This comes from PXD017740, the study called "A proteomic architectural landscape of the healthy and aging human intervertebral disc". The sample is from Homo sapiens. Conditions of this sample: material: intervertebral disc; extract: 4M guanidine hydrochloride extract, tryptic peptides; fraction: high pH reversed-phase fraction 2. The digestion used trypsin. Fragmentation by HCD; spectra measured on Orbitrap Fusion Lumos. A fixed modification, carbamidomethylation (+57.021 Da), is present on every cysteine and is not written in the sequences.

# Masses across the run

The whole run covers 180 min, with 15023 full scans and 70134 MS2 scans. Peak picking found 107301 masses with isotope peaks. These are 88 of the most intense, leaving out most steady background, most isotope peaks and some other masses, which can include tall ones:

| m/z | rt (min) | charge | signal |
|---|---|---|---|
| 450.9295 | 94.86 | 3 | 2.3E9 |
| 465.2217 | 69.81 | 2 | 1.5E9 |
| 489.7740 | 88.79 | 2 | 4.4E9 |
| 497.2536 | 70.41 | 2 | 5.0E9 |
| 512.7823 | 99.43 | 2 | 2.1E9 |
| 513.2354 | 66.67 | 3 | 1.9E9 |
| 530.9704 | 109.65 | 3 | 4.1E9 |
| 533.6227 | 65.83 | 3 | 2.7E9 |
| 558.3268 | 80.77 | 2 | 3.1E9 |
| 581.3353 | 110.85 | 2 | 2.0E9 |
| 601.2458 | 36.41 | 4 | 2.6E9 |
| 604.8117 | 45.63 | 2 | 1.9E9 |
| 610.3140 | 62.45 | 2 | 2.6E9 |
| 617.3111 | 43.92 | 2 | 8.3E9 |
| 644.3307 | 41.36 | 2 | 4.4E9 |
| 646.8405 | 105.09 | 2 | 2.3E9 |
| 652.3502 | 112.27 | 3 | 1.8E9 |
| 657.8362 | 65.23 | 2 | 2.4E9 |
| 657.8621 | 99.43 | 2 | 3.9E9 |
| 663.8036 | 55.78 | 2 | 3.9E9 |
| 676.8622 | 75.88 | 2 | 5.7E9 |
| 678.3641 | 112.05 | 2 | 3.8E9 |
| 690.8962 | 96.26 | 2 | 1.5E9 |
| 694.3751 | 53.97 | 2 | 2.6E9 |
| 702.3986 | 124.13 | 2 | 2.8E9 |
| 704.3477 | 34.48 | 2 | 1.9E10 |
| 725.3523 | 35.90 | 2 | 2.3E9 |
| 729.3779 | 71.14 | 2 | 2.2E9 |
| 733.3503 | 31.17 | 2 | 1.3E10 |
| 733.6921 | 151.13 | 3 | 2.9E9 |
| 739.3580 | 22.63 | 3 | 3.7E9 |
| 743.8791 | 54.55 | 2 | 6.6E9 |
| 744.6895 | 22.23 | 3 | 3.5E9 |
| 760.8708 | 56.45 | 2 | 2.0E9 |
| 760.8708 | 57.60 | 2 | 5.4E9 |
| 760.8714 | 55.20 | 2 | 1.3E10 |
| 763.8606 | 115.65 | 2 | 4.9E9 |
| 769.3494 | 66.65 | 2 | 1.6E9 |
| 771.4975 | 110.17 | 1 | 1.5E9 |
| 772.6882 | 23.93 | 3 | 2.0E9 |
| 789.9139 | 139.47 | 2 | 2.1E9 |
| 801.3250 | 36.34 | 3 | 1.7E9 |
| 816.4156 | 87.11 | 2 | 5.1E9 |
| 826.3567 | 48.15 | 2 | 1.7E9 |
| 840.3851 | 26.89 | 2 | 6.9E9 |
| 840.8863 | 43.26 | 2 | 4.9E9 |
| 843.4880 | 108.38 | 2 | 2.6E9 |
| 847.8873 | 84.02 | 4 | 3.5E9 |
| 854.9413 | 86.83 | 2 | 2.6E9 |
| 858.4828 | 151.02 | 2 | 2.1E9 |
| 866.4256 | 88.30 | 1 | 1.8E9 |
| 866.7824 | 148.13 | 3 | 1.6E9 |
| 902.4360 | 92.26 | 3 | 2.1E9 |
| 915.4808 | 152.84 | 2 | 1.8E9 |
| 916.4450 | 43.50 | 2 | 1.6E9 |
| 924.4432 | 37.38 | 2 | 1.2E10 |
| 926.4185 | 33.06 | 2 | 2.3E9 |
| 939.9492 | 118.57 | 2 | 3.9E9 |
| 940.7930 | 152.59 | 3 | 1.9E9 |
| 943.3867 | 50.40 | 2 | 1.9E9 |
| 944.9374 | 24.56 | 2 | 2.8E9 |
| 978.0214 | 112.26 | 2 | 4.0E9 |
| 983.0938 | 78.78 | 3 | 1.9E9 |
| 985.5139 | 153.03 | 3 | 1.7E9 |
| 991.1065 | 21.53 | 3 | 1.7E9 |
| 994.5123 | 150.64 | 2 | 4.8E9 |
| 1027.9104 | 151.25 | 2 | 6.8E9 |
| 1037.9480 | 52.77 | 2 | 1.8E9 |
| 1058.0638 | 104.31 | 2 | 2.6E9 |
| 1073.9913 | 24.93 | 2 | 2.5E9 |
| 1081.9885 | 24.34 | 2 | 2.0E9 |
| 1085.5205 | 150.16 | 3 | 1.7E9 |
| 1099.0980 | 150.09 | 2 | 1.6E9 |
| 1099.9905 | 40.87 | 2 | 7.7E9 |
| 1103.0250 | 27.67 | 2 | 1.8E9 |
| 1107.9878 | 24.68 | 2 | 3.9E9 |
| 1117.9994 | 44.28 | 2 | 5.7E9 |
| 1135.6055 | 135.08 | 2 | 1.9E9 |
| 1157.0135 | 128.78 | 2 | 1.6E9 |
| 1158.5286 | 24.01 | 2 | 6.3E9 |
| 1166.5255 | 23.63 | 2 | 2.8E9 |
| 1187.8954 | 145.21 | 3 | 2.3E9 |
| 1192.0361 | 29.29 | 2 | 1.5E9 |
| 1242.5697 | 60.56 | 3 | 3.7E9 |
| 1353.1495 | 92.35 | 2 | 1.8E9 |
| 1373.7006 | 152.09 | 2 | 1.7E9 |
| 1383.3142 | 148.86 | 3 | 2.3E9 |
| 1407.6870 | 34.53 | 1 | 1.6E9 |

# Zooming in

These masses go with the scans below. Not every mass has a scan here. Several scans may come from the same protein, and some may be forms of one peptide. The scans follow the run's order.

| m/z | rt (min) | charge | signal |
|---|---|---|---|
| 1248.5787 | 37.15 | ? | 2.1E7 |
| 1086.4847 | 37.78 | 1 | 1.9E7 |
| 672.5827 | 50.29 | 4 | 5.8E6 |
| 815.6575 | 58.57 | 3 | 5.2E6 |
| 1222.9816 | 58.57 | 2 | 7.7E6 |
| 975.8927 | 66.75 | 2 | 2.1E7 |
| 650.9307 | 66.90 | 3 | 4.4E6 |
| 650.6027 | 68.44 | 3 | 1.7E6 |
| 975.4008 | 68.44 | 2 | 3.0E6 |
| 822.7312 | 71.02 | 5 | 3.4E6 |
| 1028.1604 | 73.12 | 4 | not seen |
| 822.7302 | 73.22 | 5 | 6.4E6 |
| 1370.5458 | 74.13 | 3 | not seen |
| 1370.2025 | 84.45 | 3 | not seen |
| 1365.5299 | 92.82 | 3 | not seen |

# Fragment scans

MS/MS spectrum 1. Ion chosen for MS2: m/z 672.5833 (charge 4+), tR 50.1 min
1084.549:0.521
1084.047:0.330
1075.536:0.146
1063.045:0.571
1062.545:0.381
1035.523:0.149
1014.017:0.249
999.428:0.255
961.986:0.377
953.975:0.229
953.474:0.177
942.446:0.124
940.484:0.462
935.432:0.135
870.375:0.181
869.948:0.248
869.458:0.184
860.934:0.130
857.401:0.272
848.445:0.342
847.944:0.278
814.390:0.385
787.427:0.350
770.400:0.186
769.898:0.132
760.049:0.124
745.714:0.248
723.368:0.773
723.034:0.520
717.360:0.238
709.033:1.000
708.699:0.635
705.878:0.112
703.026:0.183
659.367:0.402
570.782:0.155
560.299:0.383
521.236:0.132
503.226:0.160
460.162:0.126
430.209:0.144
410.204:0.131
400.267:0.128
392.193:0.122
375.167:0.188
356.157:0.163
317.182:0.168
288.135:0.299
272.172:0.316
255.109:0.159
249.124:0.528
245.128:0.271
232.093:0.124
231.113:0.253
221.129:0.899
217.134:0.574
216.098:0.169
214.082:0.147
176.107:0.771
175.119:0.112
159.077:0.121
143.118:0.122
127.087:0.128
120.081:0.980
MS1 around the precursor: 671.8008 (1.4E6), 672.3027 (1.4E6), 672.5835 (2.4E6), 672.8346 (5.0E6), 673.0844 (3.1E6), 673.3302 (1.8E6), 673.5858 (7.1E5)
Proposed peptide: no confident match

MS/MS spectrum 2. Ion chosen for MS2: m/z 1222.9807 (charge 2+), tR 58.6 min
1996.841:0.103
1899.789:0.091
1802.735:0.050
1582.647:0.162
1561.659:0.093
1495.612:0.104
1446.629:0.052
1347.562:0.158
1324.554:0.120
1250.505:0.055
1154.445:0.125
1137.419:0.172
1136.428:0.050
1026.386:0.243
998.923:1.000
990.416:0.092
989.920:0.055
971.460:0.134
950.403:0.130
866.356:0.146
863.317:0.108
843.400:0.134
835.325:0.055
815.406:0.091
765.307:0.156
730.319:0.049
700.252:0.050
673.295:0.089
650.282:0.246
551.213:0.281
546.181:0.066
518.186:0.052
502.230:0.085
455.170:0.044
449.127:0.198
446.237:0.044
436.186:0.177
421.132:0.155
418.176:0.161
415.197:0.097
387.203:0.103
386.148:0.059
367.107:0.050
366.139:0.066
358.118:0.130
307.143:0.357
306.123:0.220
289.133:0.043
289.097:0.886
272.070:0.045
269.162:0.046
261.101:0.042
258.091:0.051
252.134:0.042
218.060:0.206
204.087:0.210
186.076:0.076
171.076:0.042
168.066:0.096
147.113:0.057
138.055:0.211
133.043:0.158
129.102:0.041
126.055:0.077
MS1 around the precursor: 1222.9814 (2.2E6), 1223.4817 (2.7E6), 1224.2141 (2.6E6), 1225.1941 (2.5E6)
Proposed peptide: CGACPPGYSGNGIQCTDVDECK (secure, 99%)
Source protein: Thrombospondin-1 (THBS1, P07996)
Explained peaks:
  147.113 y1
  307.143 y2
  436.186 y3
  551.213 y4
  650.282 y5
  765.307 y6
  866.356 y7
  1026.386 y8
  1154.445 y9
  1324.554 y11
  1495.612 y13
  1582.647 y14
  1802.735 y16
  1899.789 y17
  950.403 y17 2+
  1996.841 y18
  998.923 y18 2+
  218.060 b2
  289.097 b3
  449.127 b4
  546.181 b5
  700.252 b7
  863.317 b8
  129.102 y1-H2O
  289.133 y2-H2O
  418.176 y3-H2O
  1136.428 y9-H2O
  1137.419 y9-NH3
  1250.505 y10-NH3
  989.920 y18-H2O 2+
  990.416 y18-NH3 2+
  133.043 a1
  261.101 a3
  421.132 a4
  518.186 a5
  835.325 a8
  252.134 PPG internal
  258.091 CP internal
  386.148 GACP internal
  415.197 PPGY internal
  502.230 PPGYS internal

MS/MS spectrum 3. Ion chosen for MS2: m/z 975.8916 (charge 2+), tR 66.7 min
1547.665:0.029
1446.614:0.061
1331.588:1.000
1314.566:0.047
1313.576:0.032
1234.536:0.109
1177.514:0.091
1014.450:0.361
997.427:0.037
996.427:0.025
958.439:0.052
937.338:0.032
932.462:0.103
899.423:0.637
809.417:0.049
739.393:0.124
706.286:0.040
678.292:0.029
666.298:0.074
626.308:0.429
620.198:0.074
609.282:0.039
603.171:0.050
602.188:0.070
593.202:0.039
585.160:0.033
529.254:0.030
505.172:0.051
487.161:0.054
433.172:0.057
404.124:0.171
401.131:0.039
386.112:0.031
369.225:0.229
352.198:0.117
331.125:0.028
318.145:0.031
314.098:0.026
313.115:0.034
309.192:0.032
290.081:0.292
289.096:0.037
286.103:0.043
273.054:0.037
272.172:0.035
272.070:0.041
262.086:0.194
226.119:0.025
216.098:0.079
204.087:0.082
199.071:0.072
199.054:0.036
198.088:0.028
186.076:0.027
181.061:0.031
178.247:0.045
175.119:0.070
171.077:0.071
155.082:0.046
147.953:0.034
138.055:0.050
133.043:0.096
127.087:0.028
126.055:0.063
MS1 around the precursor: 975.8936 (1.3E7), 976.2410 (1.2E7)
Proposed peptide: CENTDPGYN[Deamidated]CLPCPPR (secure, 99%)
Source protein: Thrombospondin-1 (THBS1, P07996)
Explained peaks:
  175.119 y1
  272.172 y2
  369.225 y3
  529.254 y4
  626.308 y5
  739.393 y6
  899.423 y7
  1014.450 y8
  1177.514 y9
  1234.536 y10
  1331.588 y11
  666.298 y11 2+
  1446.614 y12
  1547.665 y13
  290.081 b2
  404.124 b3
  505.172 b4
  620.198 b5
  937.338 b8
  352.198 y3-NH3
  609.282 y5-NH3
  997.427 y8-NH3
  1314.566 y11-NH3
  272.070 b2-H2O
  386.112 b3-H2O
  487.161 b4-H2O
  602.188 b5-H2O
  603.171 b5-NH3
  133.043 a1
  262.086 a2
  127.087 PG-CO internal
  155.082 PG internal
  198.088 NT-H2O internal
  216.098 NT internal
  313.115 NTD-H2O internal
  318.145 PGY internal
  331.125 NTD internal
  433.172 DPGY internal
  593.202 PGYN[Deamidated]C internal
  706.286 PGYN[Deamidated]CL internal

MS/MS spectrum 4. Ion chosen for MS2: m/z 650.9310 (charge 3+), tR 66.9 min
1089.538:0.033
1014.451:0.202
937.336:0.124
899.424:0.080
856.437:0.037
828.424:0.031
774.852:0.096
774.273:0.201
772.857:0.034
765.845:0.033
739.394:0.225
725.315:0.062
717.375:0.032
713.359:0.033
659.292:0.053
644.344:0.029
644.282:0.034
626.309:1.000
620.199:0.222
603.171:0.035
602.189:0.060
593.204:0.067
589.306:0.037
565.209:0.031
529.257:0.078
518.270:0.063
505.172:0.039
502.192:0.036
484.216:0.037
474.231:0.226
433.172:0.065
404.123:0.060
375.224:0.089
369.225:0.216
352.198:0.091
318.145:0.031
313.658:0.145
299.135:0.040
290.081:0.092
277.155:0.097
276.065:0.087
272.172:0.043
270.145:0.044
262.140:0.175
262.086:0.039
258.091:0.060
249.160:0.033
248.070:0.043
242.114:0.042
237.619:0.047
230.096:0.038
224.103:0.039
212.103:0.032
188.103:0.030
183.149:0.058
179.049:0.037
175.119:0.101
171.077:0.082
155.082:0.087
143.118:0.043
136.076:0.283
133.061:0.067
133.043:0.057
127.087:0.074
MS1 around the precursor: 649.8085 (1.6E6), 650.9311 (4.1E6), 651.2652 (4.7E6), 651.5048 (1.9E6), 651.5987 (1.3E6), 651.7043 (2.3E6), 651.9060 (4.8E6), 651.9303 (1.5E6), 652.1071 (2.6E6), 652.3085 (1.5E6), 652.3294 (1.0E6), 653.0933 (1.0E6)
The same neutral mass as scan 3, at another charge and at about the same time. Shared peaks include scan 3's y1, y2, y3, y4, y5, y6, y7 and y8.
Proposed peptide: CENTDPGYN[Deamidated]CLPCPPR (secure, 99%)
Source protein: Thrombospondin-1 (THBS1, P07996)
Explained peaks:
  175.119 y1
  272.172 y2
  369.225 y3
  529.257 y4
  626.309 y5
  313.658 y5 2+
  739.394 y6
  899.424 y7
  1014.451 y8
  290.081 b2
  404.123 b3
  505.172 b4
  620.199 b5
  774.273 b7
  937.336 b8
  352.198 y3-NH3
  602.189 b5-H2O
  603.171 b5-NH3
  133.043 a1
  262.086 a2
  127.087 PG-CO internal
  155.082 PG internal
  230.096 PC-CO internal
  248.070 N[Deamidated]C-CO internal
  258.091 PC internal
  276.065 N[Deamidated]C internal
  318.145 PGY internal
  433.172 DPGY internal
  593.204 PGYN[Deamidated]C internal
  136.076 imm Y

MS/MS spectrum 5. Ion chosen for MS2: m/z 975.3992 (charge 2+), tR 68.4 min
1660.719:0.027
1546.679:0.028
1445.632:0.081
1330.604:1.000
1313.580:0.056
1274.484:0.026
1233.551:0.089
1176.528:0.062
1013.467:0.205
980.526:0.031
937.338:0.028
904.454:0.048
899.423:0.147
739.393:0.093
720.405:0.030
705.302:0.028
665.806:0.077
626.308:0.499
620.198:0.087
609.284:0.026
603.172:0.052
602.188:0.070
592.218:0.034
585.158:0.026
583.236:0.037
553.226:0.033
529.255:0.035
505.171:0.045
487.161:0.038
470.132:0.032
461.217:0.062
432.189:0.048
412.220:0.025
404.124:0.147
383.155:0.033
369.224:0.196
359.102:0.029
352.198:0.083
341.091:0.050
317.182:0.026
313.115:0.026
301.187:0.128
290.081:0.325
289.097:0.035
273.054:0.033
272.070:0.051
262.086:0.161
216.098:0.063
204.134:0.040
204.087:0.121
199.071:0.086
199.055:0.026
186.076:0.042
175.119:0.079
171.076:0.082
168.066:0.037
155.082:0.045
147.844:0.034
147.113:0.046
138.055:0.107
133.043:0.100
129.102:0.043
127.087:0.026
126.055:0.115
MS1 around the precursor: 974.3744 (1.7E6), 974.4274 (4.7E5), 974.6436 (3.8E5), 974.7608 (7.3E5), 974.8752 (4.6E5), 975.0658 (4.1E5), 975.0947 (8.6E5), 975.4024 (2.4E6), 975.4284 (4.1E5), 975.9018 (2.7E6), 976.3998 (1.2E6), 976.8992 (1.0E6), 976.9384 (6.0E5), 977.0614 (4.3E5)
Against scan 3, the neutral mass is about 0.98 Da lighter. Recurring here: scan 3's b5, b8, y1, y3, y4, y5, y6 and y7. Shifted by that mass, divided by the ion's charge: that scan's y8 to 1013.467, y9 to 1176.528, y10 to 1233.551, y11 to 1330.604, y11 2+ to 665.806.
Proposed peptide: CENTDPGYNCLPCPPR (secure, 99%)
Source protein: Thrombospondin-1 (THBS1, P07996)
Explained peaks:
  175.119 y1
  369.224 y3
  529.255 y4
  626.308 y5
  739.393 y6
  899.423 y7
  1013.467 y8
  1176.528 y9
  1233.551 y10
  1330.604 y11
  665.806 y11 2+
  1445.632 y12
  1546.679 y13
  1660.719 y14
  290.081 b2
  404.124 b3
  505.171 b4
  620.198 b5
  937.338 b8
  352.198 y3-NH3
  609.284 y5-NH3
  1313.580 y11-NH3
  272.070 b2-H2O
  487.161 b4-H2O
  602.188 b5-H2O
  603.172 b5-NH3
  133.043 a1
  262.086 a2
  127.087 PG-CO internal
  155.082 PG internal
  216.098 NT internal
  432.189 PGYN internal
  592.218 PGYNC internal
  705.302 PGYNCL internal

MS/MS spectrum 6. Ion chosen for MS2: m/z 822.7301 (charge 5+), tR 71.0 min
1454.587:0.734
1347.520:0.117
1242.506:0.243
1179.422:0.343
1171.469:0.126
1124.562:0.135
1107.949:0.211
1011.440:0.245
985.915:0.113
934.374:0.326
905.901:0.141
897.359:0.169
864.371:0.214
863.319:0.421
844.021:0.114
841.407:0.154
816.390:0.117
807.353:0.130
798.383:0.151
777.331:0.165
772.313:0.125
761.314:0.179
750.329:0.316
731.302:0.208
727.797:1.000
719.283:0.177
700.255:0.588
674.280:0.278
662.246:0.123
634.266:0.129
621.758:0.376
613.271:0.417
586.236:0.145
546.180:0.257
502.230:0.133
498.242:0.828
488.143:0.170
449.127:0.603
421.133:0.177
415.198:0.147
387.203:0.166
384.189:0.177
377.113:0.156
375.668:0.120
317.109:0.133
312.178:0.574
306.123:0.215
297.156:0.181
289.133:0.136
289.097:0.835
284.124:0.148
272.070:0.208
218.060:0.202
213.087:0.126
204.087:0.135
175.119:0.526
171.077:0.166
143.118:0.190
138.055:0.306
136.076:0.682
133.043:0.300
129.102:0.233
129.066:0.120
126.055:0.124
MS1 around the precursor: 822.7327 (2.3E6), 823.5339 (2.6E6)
Compared with scan 2, this peptide measures about 1664.67 Da heavier. Recurring here: scan 2's b2, b3, b4, b5, b7 and b8.
Proposed peptide: CGACPPGYSGN[Deamidated]GIQCTDVDECKEVPDACFNHN[Deamidated]GEHR (probable, 90%)
Source protein: Thrombospondin-1 (THBS1, P07996)
Explained peaks:
  175.119 y1
  312.178 y2
  498.242 y4
  613.271 y5
  750.329 y6
  375.668 y6 2+
  864.371 y7
  1011.440 y8
  1171.469 y9
  586.236 y9 2+
  1242.506 y10
  621.758 y10 2+
  1454.587 y12
  727.797 y12 2+
  777.331 y13 2+
  905.901 y15 2+
  985.915 y16 2+
  1107.949 y18 2+
  844.021 y21 3+
  897.359 y22 3+
  218.060 b2
  289.097 b3
  449.127 b4
  546.180 b5
  700.255 b7
  863.319 b8
  1179.422 b12
  719.283 y12-NH3 2+
  133.043 a1
  421.133 a4
  129.066 GA internal
  213.087 PD internal
  284.124 PDA internal
  289.133 CK internal
  317.109 SGN[Deamidated]G internal
  377.113 CTD internal
  415.198 PPGY internal
  502.230 PPGYS internal
  136.076 imm Y

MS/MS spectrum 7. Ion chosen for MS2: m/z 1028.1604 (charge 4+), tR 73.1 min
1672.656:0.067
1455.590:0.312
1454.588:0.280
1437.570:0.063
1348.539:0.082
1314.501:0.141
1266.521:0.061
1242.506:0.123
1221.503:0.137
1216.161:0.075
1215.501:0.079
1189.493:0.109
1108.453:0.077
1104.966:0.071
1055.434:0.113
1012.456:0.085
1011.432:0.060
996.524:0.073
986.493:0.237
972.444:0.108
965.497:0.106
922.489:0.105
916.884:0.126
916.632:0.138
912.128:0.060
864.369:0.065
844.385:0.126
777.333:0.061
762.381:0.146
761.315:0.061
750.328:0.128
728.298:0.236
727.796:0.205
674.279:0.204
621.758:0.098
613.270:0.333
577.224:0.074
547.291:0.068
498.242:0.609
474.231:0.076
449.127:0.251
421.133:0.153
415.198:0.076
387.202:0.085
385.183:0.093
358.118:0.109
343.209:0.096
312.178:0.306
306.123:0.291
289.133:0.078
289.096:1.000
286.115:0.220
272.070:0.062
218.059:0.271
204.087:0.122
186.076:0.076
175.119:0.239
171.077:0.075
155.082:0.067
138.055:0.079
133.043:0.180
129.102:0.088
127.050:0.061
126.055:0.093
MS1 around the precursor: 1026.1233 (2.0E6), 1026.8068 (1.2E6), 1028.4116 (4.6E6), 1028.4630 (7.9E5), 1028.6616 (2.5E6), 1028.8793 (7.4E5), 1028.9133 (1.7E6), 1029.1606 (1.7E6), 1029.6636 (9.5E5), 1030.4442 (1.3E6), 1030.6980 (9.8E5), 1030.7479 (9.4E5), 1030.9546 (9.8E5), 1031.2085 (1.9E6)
Proposed peptide: CGACPPGYSGN[Deamidated]GIQCTDVDECKEVPDACFNHN[Deamidated]GEHR (uncertain, 40%)
Source protein: Thrombospondin-1 (THBS1, P07996), if the peptide is right
Explained peaks:
  175.119 y1
  312.178 y2
  498.242 y4
  613.270 y5
  750.328 y6
  864.369 y7
  1011.432 y8
  1242.506 y10
  621.758 y10 2+
  1454.588 y12
  727.796 y12 2+
  777.333 y13 2+
  218.059 b2
  289.096 b3
  449.127 b4
  1437.570 y12-NH3
  133.043 a1
  421.133 a4
  155.082 PG internal
  289.133 CK internal
  415.198 PPGY internal
  577.224 PGYSGN[Deamidated] internal
  728.298 y12 2+ iso1
  1455.590 y12 iso1

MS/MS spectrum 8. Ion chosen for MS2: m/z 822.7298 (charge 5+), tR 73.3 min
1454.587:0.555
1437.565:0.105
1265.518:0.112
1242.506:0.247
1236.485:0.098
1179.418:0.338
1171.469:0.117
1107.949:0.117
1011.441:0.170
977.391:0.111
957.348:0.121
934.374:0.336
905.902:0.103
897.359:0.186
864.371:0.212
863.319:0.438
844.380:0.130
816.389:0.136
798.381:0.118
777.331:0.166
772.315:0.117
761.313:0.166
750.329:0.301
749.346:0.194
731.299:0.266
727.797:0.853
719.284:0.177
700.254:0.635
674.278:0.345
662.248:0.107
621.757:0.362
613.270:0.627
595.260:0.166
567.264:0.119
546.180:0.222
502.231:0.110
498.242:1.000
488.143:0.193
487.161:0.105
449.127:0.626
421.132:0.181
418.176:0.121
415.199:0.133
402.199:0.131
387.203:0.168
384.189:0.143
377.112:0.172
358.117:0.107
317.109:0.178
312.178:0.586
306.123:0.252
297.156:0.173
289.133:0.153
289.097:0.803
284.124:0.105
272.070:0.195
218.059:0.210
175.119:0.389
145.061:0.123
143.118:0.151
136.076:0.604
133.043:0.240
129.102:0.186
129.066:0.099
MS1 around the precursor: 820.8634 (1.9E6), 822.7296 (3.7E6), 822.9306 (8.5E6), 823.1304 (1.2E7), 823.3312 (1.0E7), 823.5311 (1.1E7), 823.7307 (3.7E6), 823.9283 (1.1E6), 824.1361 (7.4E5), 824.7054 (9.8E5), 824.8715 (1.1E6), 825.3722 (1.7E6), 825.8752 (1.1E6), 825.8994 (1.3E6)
Same precursor as scan 6, but 2 min later. Recurring here: that scan's y10, y10 2+, y12, y12 2+, y13 2+, y15 2+, y18 2+ and y22 3+.
Proposed peptide: CGACPPGYSGN[Deamidated]GIQCTDVDECKEVPDACFNHN[Deamidated]GEHR (probable, 90%)
Source protein: Thrombospondin-1 (THBS1, P07996)
Explained peaks:
  175.119 y1
  312.178 y2
  498.242 y4
  613.270 y5
  750.329 y6
  864.371 y7
  1011.441 y8
  1171.469 y9
  1242.506 y10
  621.757 y10 2+
  1454.587 y12
  727.797 y12 2+
  777.331 y13 2+
  905.902 y15 2+
  1107.949 y18 2+
  1265.518 y21 2+
  897.359 y22 3+
  218.059 b2
  289.097 b3
  449.127 b4
  546.180 b5
  700.254 b7
  863.319 b8
  1179.418 b12
  595.260 y5-H2O
  1437.565 y12-NH3
  719.284 y12-NH3 2+
  133.043 a1
  421.132 a4
  129.066 GA internal
  145.061 SG internal
  284.124 PDA internal
  289.133 CK internal
  317.109 SGN[Deamidated]G internal
  377.112 CTD internal
  415.199 PPGY internal
  418.176 ECK internal
  502.231 PPGYS internal
  136.076 imm Y

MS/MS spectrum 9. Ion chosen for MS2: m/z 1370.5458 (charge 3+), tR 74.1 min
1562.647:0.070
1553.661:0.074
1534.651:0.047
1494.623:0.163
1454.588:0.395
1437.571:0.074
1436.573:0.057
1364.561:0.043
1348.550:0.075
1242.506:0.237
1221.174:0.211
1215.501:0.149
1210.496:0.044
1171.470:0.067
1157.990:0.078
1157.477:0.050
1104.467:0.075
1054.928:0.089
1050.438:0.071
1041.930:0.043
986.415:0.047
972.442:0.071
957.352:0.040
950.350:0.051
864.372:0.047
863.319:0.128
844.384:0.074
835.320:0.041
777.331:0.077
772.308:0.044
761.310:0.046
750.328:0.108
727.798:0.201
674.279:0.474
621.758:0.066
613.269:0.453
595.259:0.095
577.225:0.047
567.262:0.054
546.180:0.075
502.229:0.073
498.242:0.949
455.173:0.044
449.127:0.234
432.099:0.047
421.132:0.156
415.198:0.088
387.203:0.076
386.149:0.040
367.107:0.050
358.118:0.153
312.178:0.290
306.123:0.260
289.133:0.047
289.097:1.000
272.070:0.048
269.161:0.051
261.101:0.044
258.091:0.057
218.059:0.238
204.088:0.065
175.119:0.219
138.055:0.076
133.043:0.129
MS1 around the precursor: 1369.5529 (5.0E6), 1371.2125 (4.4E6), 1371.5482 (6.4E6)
The same neutral mass as scan 6, in a different charge state, but 3 min later. The peaks in common include that scan's y6, y7, y9, y10, y10 2+, y12, y12 2+ and y13 2+.
Proposed peptide: CGACPPGYSGN[Deamidated]GIQCTDVDECKEVPDACFNHN[Deamidated]GEHR (probable, 95%)
Source protein: Thrombospondin-1 (THBS1, P07996)
Explained peaks:
  175.119 y1
  312.178 y2
  498.242 y4
  613.269 y5
  750.328 y6
  864.372 y7
  1171.470 y9
  1242.506 y10
  621.758 y10 2+
  1454.588 y12
  727.798 y12 2+
  1553.661 y13
  777.331 y13 2+
  1050.438 y17 2+
  1157.477 y19 2+
  1494.623 y25 2+
  218.059 b2
  289.097 b3
  449.127 b4
  546.180 b5
  863.319 b8
  950.350 b9
  595.259 y5-H2O
  1436.573 y12-H2O
  1437.571 y12-NH3
  1041.930 y17-NH3 2+
  133.043 a1
  261.101 a3
  421.132 a4
  835.320 a8
  258.091 CP internal
  289.133 CK internal
  386.149 GACP internal
  415.198 PPGY internal
  502.229 PPGYS internal
  577.225 PGYSGN[Deamidated] internal

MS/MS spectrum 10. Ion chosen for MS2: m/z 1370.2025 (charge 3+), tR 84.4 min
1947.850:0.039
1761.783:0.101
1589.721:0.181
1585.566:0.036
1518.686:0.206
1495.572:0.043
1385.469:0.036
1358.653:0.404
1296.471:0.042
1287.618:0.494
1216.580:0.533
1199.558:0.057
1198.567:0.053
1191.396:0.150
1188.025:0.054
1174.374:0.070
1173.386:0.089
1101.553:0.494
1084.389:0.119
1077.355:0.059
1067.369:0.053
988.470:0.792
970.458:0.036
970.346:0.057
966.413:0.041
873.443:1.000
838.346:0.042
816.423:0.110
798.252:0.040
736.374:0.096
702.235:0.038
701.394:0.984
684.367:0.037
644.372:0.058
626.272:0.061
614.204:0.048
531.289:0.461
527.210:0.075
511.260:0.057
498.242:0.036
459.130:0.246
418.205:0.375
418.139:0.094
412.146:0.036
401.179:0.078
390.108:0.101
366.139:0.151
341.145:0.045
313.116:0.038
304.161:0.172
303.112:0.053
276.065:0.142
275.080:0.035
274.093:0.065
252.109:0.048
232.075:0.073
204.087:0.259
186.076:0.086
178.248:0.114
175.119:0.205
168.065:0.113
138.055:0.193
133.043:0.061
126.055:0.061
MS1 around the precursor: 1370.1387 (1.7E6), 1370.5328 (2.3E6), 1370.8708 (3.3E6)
Proposed peptide: CDNCP[Oxidation]YNHNPDQADTDNNGEGDACAADIDGDGILNER (uncertain, 60%); else CDNCPYNH[Oxidation]NPDQADTDNNGEGDACAADIDGDGILNER (outside chance, 10%)
Positional isomers that this scan does not fully resolve.
Source protein: Thrombospondin-1 (THBS1, P07996), if the peptide is right
Explained peaks for the leading candidate:
  175.119 y1
  304.161 y2
  418.205 y3
  531.289 y4
  644.372 y5
  701.394 y6
  816.423 y7
  873.443 y8
  988.470 y9
  1101.553 y10
  1216.580 y11
  1287.618 y12
  1358.653 y13
  1518.686 y14
  1589.721 y15
  1761.783 y17
  1947.850 y19
  276.065 b2
  390.108 b3
  1077.355 b8
  1191.396 b9
  702.235 b11 2+
  401.179 y3-NH3
  684.367 y6-NH3
  970.458 y9-H2O
  1198.567 y11-H2O
  1199.558 y11-NH3
  1173.386 b9-H2O
  1174.374 b9-NH3
  1385.469 b11-H2O
  133.043 a1
  232.075 AC internal
  252.109 NH internal
  275.080 NC internal
  303.112 ACA internal
  341.145 PDQ internal
  418.139 DACA internal
  527.210 PDQAD internal

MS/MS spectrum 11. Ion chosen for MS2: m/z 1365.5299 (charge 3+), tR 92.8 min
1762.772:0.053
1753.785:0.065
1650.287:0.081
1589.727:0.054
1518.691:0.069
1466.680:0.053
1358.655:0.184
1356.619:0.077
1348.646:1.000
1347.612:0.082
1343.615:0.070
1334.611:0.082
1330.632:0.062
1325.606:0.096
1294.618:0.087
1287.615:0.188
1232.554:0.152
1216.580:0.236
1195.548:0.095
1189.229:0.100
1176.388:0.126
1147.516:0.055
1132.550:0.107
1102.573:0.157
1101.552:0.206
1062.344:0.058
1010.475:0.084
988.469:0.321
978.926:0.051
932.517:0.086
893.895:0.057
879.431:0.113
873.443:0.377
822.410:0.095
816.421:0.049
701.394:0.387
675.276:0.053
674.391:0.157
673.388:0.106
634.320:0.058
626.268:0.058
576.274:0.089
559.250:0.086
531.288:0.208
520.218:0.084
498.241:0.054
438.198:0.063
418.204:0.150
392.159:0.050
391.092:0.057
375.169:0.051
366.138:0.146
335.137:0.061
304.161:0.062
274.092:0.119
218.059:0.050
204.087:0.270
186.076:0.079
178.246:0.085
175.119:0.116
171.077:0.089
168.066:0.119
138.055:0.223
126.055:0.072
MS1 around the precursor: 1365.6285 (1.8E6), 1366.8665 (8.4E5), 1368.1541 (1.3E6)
Proposed peptide: CDN[Deamidated]CPYNHNPDQADTDNNGEGDACAADIDGDGILNER with an M+1 precursor (probable, 85%)
Source protein: Thrombospondin-1 (THBS1, P07996)
Explained peaks:
  175.119 y1
  304.161 y2
  418.204 y3
  531.288 y4
  701.394 y6
  816.421 y7
  873.443 y8
  988.469 y9
  1101.552 y10
  1216.580 y11
  1287.615 y12
  1358.655 y13
  1518.691 y14
  1589.727 y15
  391.092 b3
  1062.344 b8
  1176.388 b9
  375.169 PYN internal
  626.268 PYNHN internal

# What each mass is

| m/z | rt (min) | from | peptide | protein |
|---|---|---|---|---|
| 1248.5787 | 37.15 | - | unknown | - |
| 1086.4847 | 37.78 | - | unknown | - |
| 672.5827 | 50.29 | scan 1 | unknown | - |
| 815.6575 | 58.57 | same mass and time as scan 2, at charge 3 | CGACPPGYSGNGIQCTDVDECK | THBS1 |
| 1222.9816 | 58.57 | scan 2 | CGACPPGYSGNGIQCTDVDECK | THBS1 |
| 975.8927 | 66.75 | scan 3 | CENTDPGYN[Deamidated]CLPCPPR | THBS1 |
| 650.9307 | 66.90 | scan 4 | CENTDPGYN[Deamidated]CLPCPPR | THBS1 |
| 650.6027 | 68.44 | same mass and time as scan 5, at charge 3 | CENTDPGYNCLPCPPR | THBS1 |
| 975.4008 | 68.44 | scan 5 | CENTDPGYNCLPCPPR | THBS1 |
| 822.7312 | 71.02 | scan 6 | CGACPPGYSGN[Deamidated]GIQCTDVDECKEVPDACFNHN[Deamidated]GEHR | THBS1 |
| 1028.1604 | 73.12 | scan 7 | CGACPPGYSGN[Deamidated]GIQCTDVDECKEVPDACFNHN[Deamidated]GEHR (only a guess) | THBS1, if the peptide is right |
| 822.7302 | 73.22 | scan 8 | CGACPPGYSGN[Deamidated]GIQCTDVDECKEVPDACFNHN[Deamidated]GEHR | THBS1 |
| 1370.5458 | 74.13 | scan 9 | CGACPPGYSGN[Deamidated]GIQCTDVDECKEVPDACFNHN[Deamidated]GEHR | THBS1 |
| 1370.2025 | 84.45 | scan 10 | CDNCP[Oxidation]YNHNPDQADTDNNGEGDACAADIDGDGILNER (uncertain) | THBS1, if the peptide is right |
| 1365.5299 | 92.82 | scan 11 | CDN[Deamidated]CPYNHNPDQADTDNNGEGDACAADIDGDGILNER with an M+1 precursor | THBS1 |

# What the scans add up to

- Scans 2, 3, 4, 5, 6, 8, 9 and 11: 4 peptides of Thrombospondin-1 (THBS1, P07996). These scans cover residues 572-623 and 774-810 of its 1170 residues. Scans 7 and 10 may belong here too.